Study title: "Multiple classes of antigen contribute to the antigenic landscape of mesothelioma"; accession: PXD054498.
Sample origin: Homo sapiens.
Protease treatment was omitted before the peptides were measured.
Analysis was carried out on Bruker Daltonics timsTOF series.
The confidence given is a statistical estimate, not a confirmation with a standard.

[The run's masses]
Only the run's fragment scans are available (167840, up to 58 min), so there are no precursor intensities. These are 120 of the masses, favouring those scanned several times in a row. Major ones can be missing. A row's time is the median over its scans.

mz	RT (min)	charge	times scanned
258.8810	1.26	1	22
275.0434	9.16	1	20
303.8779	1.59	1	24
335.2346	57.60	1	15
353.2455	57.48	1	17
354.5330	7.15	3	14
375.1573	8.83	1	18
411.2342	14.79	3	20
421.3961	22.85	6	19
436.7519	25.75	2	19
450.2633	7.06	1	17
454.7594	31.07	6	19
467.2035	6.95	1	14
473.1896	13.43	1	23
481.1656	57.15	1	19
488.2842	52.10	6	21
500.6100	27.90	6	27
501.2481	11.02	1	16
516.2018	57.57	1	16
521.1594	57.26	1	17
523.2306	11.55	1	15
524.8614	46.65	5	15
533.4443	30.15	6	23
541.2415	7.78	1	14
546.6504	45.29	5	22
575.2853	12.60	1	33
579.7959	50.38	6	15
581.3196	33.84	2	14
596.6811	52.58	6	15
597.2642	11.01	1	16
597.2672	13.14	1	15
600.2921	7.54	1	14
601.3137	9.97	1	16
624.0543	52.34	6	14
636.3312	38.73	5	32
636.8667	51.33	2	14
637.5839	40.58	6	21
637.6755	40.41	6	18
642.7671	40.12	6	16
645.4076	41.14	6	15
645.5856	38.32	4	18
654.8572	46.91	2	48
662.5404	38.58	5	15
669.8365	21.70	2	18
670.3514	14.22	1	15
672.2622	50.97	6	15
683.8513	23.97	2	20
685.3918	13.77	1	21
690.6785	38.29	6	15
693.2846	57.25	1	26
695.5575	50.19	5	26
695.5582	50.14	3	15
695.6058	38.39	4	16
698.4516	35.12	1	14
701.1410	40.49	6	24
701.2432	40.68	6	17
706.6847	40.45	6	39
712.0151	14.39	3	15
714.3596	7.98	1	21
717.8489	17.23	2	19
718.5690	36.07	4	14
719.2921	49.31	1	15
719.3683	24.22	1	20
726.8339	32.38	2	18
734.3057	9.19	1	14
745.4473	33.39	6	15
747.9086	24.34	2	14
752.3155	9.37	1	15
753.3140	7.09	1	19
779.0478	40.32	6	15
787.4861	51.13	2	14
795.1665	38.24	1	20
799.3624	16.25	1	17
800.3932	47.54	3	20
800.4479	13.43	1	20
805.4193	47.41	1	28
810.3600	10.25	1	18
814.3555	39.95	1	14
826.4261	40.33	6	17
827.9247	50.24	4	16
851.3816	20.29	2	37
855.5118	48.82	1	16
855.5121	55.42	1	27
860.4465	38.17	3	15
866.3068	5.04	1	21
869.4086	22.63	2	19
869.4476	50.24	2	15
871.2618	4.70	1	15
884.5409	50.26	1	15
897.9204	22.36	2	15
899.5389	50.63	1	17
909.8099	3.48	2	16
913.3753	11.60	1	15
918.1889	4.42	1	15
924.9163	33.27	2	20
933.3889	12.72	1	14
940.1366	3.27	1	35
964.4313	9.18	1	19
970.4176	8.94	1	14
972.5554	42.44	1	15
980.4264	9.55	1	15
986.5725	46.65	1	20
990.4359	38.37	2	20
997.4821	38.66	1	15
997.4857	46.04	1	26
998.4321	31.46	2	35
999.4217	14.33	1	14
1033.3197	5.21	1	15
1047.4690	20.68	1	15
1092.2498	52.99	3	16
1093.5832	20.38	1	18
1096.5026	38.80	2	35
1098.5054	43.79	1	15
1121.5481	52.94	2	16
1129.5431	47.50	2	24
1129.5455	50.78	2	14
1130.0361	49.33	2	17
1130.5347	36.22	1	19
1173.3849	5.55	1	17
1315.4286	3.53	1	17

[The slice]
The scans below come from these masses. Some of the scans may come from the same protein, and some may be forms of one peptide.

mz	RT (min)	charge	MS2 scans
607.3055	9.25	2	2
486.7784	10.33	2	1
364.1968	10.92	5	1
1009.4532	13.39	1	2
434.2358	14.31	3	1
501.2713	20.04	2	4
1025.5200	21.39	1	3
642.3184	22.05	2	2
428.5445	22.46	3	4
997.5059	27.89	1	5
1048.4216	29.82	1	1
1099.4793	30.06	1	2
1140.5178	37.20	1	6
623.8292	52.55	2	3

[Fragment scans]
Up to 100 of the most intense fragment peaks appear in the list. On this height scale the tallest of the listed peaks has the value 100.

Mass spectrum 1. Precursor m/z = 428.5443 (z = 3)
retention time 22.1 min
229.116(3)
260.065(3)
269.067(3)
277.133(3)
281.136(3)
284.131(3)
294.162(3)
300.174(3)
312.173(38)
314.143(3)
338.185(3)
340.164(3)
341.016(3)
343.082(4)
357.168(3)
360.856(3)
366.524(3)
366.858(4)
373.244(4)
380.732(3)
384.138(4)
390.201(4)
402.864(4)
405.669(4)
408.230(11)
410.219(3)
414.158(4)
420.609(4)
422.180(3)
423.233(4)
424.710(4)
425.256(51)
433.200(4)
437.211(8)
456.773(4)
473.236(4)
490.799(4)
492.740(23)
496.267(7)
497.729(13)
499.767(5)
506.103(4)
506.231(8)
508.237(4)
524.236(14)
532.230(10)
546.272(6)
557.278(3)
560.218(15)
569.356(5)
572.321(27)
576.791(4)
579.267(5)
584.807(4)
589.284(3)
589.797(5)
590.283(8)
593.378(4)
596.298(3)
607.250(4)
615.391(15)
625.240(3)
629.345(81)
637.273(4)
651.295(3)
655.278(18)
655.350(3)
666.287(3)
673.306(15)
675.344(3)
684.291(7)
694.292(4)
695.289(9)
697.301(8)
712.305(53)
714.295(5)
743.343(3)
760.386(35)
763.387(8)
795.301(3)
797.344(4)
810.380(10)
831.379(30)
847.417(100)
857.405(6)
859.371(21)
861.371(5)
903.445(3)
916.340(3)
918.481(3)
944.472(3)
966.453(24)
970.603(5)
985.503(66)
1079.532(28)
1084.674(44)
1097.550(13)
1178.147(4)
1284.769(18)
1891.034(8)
Best match: DAIHSMGFIHR
Confidence in the match: high, 99%
Interpreted peaks: 847.42 = y7; 629.35 = y5; 712.31 = b7; 425.26 = y3; 312.17 = y2; 760.39 = y6; 831.38 = a8; 1079.53 = y9-H2O; 572.32 = y4; 966.45 = y8-H2O; 492.74 = y8²⁺; 859.37 = b8; 655.28 = b6; 524.24 = b5; 1097.55 = y9; 408.23 = y3-NH3; 506.23 = b5-H2O; 437.21 = b4; 366.86 = y9³⁺ isotope; 390.20 = y10³⁺; 584.81 = y10²⁺; 637.27 = b6-H2O; 694.29 = b7-H2O; 366.52 = y9³⁺; 743.34 = y6-NH3; 294.16 = y2-H2O

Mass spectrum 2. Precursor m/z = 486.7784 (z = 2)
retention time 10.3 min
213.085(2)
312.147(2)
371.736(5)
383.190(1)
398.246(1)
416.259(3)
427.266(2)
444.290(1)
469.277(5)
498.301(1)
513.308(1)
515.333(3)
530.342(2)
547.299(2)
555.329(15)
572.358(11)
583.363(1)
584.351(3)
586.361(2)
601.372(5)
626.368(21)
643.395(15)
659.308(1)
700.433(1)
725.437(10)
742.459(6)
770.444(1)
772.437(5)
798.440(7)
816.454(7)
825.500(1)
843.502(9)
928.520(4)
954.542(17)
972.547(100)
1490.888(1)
Best match: ETVAGALRR
Confidence in the match: high, 99%
Interpreted peaks: 972.55 = parent; 626.37 = y6-NH3; 555.33 = y5-NH3; 643.40 = y6; 572.36 = y5; 725.44 = y7-NH3; 843.50 = y8; 798.44 = b8; 742.46 = y7; 371.74 = y7²⁺; 515.33 = y4; 427.27 = y3-NH3; 312.15 = b3-H2O; 213.09 = b2-H2O; 444.29 = y3; 770.44 = a8; 825.50 = y8-H2O; 398.25 = internal GALR; 498.30 = y4-NH3; 383.19 = b4-H2O

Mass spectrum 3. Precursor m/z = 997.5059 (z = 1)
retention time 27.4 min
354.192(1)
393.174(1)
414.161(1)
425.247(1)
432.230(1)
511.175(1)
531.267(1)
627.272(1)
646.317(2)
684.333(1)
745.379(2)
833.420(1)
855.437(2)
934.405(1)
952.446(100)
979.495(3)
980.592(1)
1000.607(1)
Best match: DVVTKCVSF
Confidence in the match: fairly high, 90%
Interpreted peaks: 979.50 = parent-H2O; 646.32 = b6; 745.38 = b7; 684.33 = y6

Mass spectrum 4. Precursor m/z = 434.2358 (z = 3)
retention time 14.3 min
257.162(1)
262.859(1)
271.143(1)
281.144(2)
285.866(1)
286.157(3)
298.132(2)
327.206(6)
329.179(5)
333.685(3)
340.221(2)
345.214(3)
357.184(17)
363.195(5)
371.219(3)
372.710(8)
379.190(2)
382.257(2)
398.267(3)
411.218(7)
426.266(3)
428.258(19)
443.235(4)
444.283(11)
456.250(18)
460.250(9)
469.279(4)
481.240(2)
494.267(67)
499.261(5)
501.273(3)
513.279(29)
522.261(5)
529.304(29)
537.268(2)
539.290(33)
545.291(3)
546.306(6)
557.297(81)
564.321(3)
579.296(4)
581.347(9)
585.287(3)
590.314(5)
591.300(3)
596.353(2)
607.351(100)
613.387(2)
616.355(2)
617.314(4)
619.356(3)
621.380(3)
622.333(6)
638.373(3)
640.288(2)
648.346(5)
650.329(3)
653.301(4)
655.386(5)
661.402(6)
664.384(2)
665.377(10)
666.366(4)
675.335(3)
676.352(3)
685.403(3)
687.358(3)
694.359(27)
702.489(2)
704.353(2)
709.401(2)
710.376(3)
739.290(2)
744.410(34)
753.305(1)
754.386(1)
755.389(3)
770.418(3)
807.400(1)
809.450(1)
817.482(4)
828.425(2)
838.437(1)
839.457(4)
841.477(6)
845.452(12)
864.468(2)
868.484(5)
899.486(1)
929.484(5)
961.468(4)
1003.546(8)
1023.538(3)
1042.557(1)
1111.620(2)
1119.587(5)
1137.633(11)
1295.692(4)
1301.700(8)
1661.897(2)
Best match: REAVTHIGRVY
Confidence in the match: high, 99%
Interpreted peaks: 607.35 = y5; 557.30 = b5; 494.27 = y4; 744.41 = y6; 539.29 = b5-H2O; 529.30 = a5; 694.36 = b6; 428.26 = a4; 456.25 = b4; 357.18 = b3; 845.45 = y7; 1003.55 = b9-NH3; 372.71 = y6²⁺; 327.21 = internal IGR; 590.31 = y5-NH3; 666.37 = a6; 676.35 = b6-H2O; 281.14 = y2; 864.47 = b8; 828.43 = y7-NH3

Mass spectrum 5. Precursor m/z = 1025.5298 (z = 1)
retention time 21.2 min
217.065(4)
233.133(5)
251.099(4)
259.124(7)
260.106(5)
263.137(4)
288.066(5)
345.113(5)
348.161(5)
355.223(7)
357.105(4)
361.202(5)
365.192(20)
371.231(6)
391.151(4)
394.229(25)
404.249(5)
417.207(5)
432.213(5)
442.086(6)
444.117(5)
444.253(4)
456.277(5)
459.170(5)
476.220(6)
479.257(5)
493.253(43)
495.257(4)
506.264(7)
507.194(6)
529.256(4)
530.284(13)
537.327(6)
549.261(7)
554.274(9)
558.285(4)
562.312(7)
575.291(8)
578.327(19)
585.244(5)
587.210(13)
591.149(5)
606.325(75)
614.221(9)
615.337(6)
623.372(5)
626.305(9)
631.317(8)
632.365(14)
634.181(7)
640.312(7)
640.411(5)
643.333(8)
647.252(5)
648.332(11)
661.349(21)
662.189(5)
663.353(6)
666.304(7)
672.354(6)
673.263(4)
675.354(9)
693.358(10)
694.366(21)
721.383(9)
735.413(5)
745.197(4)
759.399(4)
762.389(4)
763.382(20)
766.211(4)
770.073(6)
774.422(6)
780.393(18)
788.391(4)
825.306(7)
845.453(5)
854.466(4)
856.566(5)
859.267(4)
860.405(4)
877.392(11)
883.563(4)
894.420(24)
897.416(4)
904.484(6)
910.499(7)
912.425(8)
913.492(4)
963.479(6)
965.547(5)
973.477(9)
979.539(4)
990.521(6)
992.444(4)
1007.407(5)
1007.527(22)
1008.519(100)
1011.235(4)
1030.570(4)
Best match: NHIQLSSNL
Confidence in the match: high, 99%
Interpreted peaks: 1008.52 = parent-NH3; 606.33 = b5; 493.25 = b4; 894.42 = b8; 1007.53 = parent-H2O; 661.35 = y6; 365.19 = b3; 763.38 = b7-NH3; 578.33 = a5; 780.39 = b7; 877.39 = b8-NH3; 693.36 = b6; 675.35 = b6-H2O; 643.33 = y6-H2O; 476.22 = b4-NH3; 774.42 = y7; 762.39 = b7-H2O

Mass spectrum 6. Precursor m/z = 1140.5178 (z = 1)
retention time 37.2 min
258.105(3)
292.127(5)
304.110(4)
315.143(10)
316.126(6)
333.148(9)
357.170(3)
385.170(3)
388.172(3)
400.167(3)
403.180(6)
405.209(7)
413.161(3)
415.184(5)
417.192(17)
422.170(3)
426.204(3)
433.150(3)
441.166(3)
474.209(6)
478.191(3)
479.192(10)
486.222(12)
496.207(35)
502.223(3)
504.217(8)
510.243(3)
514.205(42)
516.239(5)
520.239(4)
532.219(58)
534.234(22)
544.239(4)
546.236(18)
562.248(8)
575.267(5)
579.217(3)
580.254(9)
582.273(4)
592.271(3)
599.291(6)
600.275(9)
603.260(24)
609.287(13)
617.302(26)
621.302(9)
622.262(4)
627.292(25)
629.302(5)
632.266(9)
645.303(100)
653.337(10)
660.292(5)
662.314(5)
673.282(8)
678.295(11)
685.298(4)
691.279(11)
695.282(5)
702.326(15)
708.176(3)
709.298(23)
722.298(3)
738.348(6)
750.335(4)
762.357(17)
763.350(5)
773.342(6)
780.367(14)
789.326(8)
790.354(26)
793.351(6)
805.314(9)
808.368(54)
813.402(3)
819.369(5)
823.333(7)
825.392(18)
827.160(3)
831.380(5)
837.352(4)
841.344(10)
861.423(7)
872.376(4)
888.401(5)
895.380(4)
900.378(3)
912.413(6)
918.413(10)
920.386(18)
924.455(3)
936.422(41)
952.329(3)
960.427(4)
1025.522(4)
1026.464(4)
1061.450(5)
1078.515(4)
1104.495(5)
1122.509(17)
Best match: EVSSEIYQW
Confidence in the match: high, 99%
Interpreted peaks: 645.30 = b6; 532.22 = b5; 808.37 = b7; 514.21 = b5-H2O; 936.42 = b8; 496.21 = y3; 617.30 = a6; 790.35 = b7-H2O; 627.29 = b6-H2O; 825.39 = y6; 417.19 = internal SSEI; 1122.51 = parent-H2O; 780.37 = a7; 609.29 = y4; 315.14 = y2-H2O; 918.41 = b8-H2O; 333.15 = y2; 405.21 = internal IYQ; 738.35 = y5; 403.18 = b4; 912.41 = y7; 292.13 = internal YQ; 895.38 = y7-NH3; 304.11 = internal SSE; 592.27 = y4-NH3; 385.17 = b4-H2O

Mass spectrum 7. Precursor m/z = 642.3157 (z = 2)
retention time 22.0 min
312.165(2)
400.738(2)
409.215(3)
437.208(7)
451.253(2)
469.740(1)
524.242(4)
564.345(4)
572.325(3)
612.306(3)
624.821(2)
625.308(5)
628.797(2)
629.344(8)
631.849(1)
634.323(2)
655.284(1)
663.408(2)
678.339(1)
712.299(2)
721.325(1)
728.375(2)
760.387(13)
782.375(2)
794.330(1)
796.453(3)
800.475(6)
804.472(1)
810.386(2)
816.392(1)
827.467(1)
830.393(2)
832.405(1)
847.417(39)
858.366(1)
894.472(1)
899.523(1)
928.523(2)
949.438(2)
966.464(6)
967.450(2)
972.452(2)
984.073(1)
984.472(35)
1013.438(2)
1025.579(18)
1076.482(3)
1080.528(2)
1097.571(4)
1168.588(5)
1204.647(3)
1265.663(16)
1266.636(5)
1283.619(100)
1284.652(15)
Same neutral mass as scan 1, in a different charge state and at about the same time. The peaks in common include that scan's b5, b6, b7, y4, y5, y6, y7 and y9.
Best match: DAIHSMGFIHR
Confidence in the match: high, 99%
Interpreted peaks: 1283.62 = parent; 847.42 = y7; 984.47 = y8; 760.39 = y6; 629.34 = y5; 437.21 = b4; 966.46 = y8-H2O; 1168.59 = y10; 524.24 = b5; 1097.57 = y9; 572.33 = y4; 409.22 = a4; 830.39 = y7-NH3; 972.45 = b9; 1080.53 = y9-NH3; 712.30 = b7; 967.45 = y8-NH3; 655.28 = b6

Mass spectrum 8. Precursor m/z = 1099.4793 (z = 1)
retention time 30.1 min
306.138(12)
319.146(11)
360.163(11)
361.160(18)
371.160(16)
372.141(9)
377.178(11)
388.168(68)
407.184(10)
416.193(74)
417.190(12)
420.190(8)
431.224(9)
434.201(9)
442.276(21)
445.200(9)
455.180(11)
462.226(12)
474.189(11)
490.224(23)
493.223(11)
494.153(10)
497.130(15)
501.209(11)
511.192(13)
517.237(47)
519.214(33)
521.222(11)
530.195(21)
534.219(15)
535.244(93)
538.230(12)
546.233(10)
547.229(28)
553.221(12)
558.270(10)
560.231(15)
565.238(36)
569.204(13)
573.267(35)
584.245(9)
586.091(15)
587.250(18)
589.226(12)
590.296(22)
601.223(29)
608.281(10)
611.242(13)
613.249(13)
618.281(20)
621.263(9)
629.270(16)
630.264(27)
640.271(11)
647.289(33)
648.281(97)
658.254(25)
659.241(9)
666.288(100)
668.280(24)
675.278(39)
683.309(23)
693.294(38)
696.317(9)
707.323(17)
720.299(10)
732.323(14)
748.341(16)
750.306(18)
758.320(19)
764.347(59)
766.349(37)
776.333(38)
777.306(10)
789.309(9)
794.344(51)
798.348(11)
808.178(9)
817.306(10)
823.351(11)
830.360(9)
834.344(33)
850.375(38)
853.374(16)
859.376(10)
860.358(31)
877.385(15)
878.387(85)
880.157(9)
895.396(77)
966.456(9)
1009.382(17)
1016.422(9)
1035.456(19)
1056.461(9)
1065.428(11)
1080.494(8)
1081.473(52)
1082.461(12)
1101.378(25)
Best match: FTSAQMQTW
Confidence in the match: high, 99%
Interpreted peaks: 666.29 = b6; 648.28 = b6-H2O; 535.24 = b5; 895.40 = b8; 416.19 = y3-H2O; 388.17 = internal QMQ; 764.35 = y6; 1081.47 = parent-H2O; 794.34 = b7; 517.24 = b5-H2O; 675.28 = y5-H2O; 693.29 = y5; 776.33 = b7-H2O; 766.35 = a7; 565.24 = y4; 834.34 = y7-NH3; 547.23 = y4-H2O; 877.39 = b8-H2O; 1082.46 = parent-NH3; 306.14 = y2; 417.19 = y3-H2O isotope; 407.18 = b4; 777.31 = b7-NH3; 434.20 = y3

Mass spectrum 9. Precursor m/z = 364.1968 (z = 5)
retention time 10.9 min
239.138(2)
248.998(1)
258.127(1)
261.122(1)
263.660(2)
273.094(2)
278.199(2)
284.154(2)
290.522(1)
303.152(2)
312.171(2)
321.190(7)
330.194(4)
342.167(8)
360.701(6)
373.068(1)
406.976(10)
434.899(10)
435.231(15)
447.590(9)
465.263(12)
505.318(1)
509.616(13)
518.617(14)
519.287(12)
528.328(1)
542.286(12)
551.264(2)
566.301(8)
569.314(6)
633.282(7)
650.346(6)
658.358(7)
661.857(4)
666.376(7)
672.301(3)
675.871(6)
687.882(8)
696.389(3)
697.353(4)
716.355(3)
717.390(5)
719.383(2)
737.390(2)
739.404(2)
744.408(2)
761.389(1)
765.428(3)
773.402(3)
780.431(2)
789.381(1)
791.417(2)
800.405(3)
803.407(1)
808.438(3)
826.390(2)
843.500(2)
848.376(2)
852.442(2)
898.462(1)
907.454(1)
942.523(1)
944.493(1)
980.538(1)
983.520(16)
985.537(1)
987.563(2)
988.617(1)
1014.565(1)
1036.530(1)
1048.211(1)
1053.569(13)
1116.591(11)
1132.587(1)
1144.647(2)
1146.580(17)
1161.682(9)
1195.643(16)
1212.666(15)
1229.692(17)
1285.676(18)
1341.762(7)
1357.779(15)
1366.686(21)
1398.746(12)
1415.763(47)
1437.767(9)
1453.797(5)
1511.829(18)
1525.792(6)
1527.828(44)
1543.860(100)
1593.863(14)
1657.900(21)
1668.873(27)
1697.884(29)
Best match: RDGMLKEKTGPKIGGET
Confidence in the match: very low, 25%
Interpreted peaks: 1527.83 = y15-H2O; 1697.88 = b16; 1511.83 = b14; 1195.64 = b11-H2O; 1357.78 = y13; 1116.59 = b10; 1437.77 = b13-NH3; 1341.76 = b12; 773.40 = y15²⁺; 719.38 = b13-NH3²⁺; 987.56 = y10

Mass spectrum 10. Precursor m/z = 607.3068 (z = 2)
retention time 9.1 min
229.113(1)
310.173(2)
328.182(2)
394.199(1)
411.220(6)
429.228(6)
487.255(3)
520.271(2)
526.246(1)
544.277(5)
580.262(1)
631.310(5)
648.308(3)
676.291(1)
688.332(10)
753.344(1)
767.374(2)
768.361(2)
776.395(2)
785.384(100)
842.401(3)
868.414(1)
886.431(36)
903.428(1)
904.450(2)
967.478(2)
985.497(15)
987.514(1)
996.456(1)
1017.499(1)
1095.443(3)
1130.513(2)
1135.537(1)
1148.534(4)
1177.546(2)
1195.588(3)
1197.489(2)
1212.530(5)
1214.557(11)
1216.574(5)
Best match: EVVTPGSGPGTGR
Confidence in the match: fairly high, 90%
Could also be: IDVTFFPFDL (very low, 5%)
Interpreted peaks for the leading candidate: 785.38 = y9; 886.43 = y10; 985.50 = y11; 688.33 = y8; 429.23 = b4; 411.22 = b4-H2O; 544.28 = y6; 631.31 = y7; 487.26 = y5; 310.17 = b3-H2O; 767.37 = y9-H2O; 768.36 = y9-NH3; 328.18 = b3; 967.48 = y11-H2O; 868.41 = y10-H2O; 229.11 = b2

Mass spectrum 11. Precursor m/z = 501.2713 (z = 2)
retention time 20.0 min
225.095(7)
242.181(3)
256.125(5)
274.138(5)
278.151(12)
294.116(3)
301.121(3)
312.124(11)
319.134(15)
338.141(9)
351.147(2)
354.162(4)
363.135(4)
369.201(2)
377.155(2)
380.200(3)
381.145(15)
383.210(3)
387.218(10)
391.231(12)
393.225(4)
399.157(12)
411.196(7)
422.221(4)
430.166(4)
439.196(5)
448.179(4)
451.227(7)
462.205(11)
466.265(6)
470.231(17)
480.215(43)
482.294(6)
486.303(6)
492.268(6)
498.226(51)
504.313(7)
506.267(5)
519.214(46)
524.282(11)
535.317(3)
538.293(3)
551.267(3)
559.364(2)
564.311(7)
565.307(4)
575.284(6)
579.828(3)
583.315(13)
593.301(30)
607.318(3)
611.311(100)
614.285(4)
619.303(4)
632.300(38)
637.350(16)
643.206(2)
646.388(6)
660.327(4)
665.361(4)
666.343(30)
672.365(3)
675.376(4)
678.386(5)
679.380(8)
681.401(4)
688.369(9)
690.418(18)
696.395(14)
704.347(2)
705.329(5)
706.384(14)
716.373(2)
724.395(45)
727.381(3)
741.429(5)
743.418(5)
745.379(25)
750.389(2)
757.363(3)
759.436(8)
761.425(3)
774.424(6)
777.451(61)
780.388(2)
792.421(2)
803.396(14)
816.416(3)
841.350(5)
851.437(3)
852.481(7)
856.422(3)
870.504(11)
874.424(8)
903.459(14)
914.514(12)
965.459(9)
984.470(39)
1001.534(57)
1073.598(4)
Best match: SHSSVILKM
Confidence in the match: high, 99%
Interpreted peaks: 611.31 = b6; 777.45 = y7; 1001.53 = parent; 498.23 = b5; 724.40 = b7; 480.22 = b5-H2O; 593.30 = b6-H2O; 690.42 = y6; 470.23 = a5; 381.15 = b4-H2O; 696.40 = a7; 706.38 = b7-H2O; 583.32 = a6; 278.15 = y2; 399.16 = b4; 391.23 = y3; 914.51 = y8; 312.12 = b3; 387.22 = internal SSVI; 759.44 = y7-H2O; 852.48 = b8; 225.10 = b2; 504.31 = y4; 411.20 = internal HSSV; 486.30 = y4-H2O; 492.27 = parent-H2O²⁺; 256.13 = internal SSV-H2O; 274.14 = internal SSV; 242.18 = internal LK; 294.12 = b3-H2O

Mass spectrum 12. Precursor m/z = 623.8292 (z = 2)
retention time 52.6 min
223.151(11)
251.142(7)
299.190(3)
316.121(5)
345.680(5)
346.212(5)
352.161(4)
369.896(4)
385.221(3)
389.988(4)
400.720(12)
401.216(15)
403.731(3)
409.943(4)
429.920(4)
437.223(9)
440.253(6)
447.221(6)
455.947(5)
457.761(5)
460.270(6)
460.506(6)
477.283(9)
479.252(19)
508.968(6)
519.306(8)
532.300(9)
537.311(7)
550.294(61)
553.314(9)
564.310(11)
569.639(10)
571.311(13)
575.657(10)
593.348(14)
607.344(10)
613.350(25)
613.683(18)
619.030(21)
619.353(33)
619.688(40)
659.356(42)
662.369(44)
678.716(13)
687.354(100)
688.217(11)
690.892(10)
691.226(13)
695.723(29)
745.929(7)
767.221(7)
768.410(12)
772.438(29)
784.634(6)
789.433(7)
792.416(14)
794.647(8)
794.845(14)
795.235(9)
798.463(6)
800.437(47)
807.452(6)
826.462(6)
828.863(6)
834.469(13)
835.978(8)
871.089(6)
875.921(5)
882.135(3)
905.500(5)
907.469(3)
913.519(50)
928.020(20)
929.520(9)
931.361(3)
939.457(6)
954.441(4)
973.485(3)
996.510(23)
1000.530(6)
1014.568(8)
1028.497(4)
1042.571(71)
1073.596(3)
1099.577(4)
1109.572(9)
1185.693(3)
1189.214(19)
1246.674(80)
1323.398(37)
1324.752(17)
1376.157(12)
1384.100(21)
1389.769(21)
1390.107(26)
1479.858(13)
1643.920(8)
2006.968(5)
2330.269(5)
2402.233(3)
Best match: HLLDAHILEW
Confidence in the match: high, 99%
Interpreted peaks: 687.35 = b6; 1042.57 = b9; 550.29 = b5; 913.52 = b8; 800.44 = b7; 659.36 = a6; 772.44 = a7; 996.51 = y8; 479.25 = b4; 400.72 = b7²⁺; 768.41 = y6; 223.15 = a2; 1109.57 = y9; 1014.57 = a9; 447.22 = y3; 316.12 = y2-H2O

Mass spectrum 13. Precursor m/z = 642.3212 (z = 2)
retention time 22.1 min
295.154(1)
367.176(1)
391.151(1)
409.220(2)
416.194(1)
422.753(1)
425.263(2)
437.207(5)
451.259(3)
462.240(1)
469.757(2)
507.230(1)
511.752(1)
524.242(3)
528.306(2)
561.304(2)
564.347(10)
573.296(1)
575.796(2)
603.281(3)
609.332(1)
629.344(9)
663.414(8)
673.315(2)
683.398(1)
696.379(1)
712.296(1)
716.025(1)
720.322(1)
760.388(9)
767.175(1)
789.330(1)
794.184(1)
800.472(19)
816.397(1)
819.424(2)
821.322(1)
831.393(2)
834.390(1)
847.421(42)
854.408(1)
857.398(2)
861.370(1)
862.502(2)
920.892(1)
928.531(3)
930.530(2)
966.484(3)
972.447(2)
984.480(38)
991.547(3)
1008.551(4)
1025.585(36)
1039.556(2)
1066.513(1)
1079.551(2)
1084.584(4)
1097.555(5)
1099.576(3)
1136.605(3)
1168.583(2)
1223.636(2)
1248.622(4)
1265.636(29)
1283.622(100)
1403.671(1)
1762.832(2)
Same precursor as scan 7 and at about the same time. The peaks in common include scan 7's b7, b9, y5, y6, y7, y8, y9 and y10.
Best match: DAIHSMGFIHR
Confidence in the match: high, 99%
Interpreted peaks: 1283.62 = parent; 847.42 = y7; 984.48 = y8; 629.34 = y5; 760.39 = y6; 1097.56 = y9; 437.21 = b4; 524.24 = b5; 966.48 = y8-H2O; 1079.55 = y9-H2O; 409.22 = a4; 1168.58 = y10; 425.26 = y3; 972.45 = b9; 575.80 = y10-H2O²⁺; 712.30 = b7; 295.15 = y2-NH3

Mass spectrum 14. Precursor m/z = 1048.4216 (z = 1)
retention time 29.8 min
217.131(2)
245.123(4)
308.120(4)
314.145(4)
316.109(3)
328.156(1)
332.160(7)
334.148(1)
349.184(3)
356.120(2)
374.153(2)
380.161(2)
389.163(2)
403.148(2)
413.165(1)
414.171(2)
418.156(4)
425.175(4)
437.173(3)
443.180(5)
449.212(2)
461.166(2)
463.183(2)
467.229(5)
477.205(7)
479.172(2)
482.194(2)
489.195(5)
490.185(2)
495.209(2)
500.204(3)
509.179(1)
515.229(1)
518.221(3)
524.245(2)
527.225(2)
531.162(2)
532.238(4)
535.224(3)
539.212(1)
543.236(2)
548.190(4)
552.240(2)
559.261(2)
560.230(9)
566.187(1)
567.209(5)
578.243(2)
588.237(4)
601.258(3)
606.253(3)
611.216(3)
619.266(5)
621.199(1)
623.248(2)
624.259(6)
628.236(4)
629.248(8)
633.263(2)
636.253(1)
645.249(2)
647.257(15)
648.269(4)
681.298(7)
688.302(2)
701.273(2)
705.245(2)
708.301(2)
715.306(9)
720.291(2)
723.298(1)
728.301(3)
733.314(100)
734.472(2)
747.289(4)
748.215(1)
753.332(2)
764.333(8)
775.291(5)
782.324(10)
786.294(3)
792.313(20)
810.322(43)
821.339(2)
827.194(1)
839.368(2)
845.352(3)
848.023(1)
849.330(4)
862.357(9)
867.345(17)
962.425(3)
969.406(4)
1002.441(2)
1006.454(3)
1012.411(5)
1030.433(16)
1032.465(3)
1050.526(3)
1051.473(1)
Best match: GEEPFSYGY
Confidence in the match: high, 99%
Interpreted peaks: 733.31 = y6; 810.32 = b7; 792.31 = b7-H2O; 867.35 = b8; 647.26 = b6; 782.32 = a7; 560.23 = b5; 862.36 = y7; 715.31 = y6-H2O; 629.25 = b6-H2O; 332.16 = internal PFS; 489.20 = y4; 619.27 = a6; 532.24 = a5; 314.15 = internal PFS-H2O; 849.33 = b8-H2O; 648.27 = b6 isotope; 308.12 = internal SYG; 245.12 = internal PF; 316.11 = b3; 552.24 = internal PFSYG; 217.13 = internal PF-CO; 413.17 = b4; 636.25 = y5

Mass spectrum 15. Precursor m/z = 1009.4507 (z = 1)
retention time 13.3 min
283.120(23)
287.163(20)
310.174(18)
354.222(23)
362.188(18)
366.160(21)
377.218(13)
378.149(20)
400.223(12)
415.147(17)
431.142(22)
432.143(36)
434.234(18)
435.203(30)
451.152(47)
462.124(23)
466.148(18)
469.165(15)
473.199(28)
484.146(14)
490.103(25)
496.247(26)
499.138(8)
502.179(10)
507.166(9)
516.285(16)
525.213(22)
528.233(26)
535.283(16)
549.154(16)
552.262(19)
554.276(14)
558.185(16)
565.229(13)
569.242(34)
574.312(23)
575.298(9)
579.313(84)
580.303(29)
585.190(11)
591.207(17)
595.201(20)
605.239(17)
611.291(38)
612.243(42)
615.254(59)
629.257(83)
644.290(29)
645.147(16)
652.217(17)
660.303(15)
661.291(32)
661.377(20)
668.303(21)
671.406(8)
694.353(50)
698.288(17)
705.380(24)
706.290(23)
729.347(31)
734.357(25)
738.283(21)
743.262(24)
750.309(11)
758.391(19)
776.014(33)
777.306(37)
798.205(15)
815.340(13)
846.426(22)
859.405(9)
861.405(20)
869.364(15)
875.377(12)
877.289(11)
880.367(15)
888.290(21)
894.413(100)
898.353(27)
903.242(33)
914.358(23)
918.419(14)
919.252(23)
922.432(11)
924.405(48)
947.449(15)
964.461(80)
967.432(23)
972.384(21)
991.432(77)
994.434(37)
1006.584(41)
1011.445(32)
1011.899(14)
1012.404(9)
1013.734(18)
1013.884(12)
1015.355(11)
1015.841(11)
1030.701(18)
Best match: DAEDAIYGR
Confidence in the match: fairly high, 90%
Interpreted peaks: 894.41 = y8; 579.31 = y5; 991.43 = parent-H2O; 615.25 = b6; 694.35 = y6; 431.14 = b4; 484.15 = b5-H2O; 502.18 = b5

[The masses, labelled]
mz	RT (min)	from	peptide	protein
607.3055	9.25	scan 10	EVVTPGSGPGTGR	-
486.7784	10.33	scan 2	ETVAGALRR	CD2BP2
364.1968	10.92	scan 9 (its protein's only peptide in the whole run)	RDGMLKEKTGPKIGGET (only a guess)	MCM10, if the peptide is right (rests on one peptide)
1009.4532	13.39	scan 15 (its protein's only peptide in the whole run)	DAEDAIYGR	SRSF9 (rests on one peptide)
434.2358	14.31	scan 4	REAVTHIGRVY	EIF4E
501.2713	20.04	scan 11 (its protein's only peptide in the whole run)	SHSSVILKM	CCNT1 (rests on one peptide)
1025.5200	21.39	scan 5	NHIQLSSNL	EIF4E
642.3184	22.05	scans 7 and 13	DAIHSMGFIHR	ROCK1
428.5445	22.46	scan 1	DAIHSMGFIHR	ROCK1
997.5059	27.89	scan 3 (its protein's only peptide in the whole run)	DVVTKCVSF	CLDND1 (rests on one peptide)
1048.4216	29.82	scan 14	GEEPFSYGY	HNRNPUL1
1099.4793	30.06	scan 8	FTSAQMQTW	CD2BP2
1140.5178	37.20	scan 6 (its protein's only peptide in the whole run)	EVSSEIYQW	SATB1 (rests on one peptide)
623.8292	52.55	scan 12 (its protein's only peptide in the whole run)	HLLDAHILEW	ZNF511 (rests on one peptide)

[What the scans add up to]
- Scans 2 and 8: 2 peptides of CD2 antigen cytoplasmic tail-binding protein 2 (CD2BP2, O95400). These scans cover residues 169-177 and 299-307 of its 341 residues.
- Scans 4 and 5: 2 peptides of Eukaryotic translation initiation factor 4E (EIF4E, P06730). These scans cover residues 77-85 and 173-183 of its 217 residues.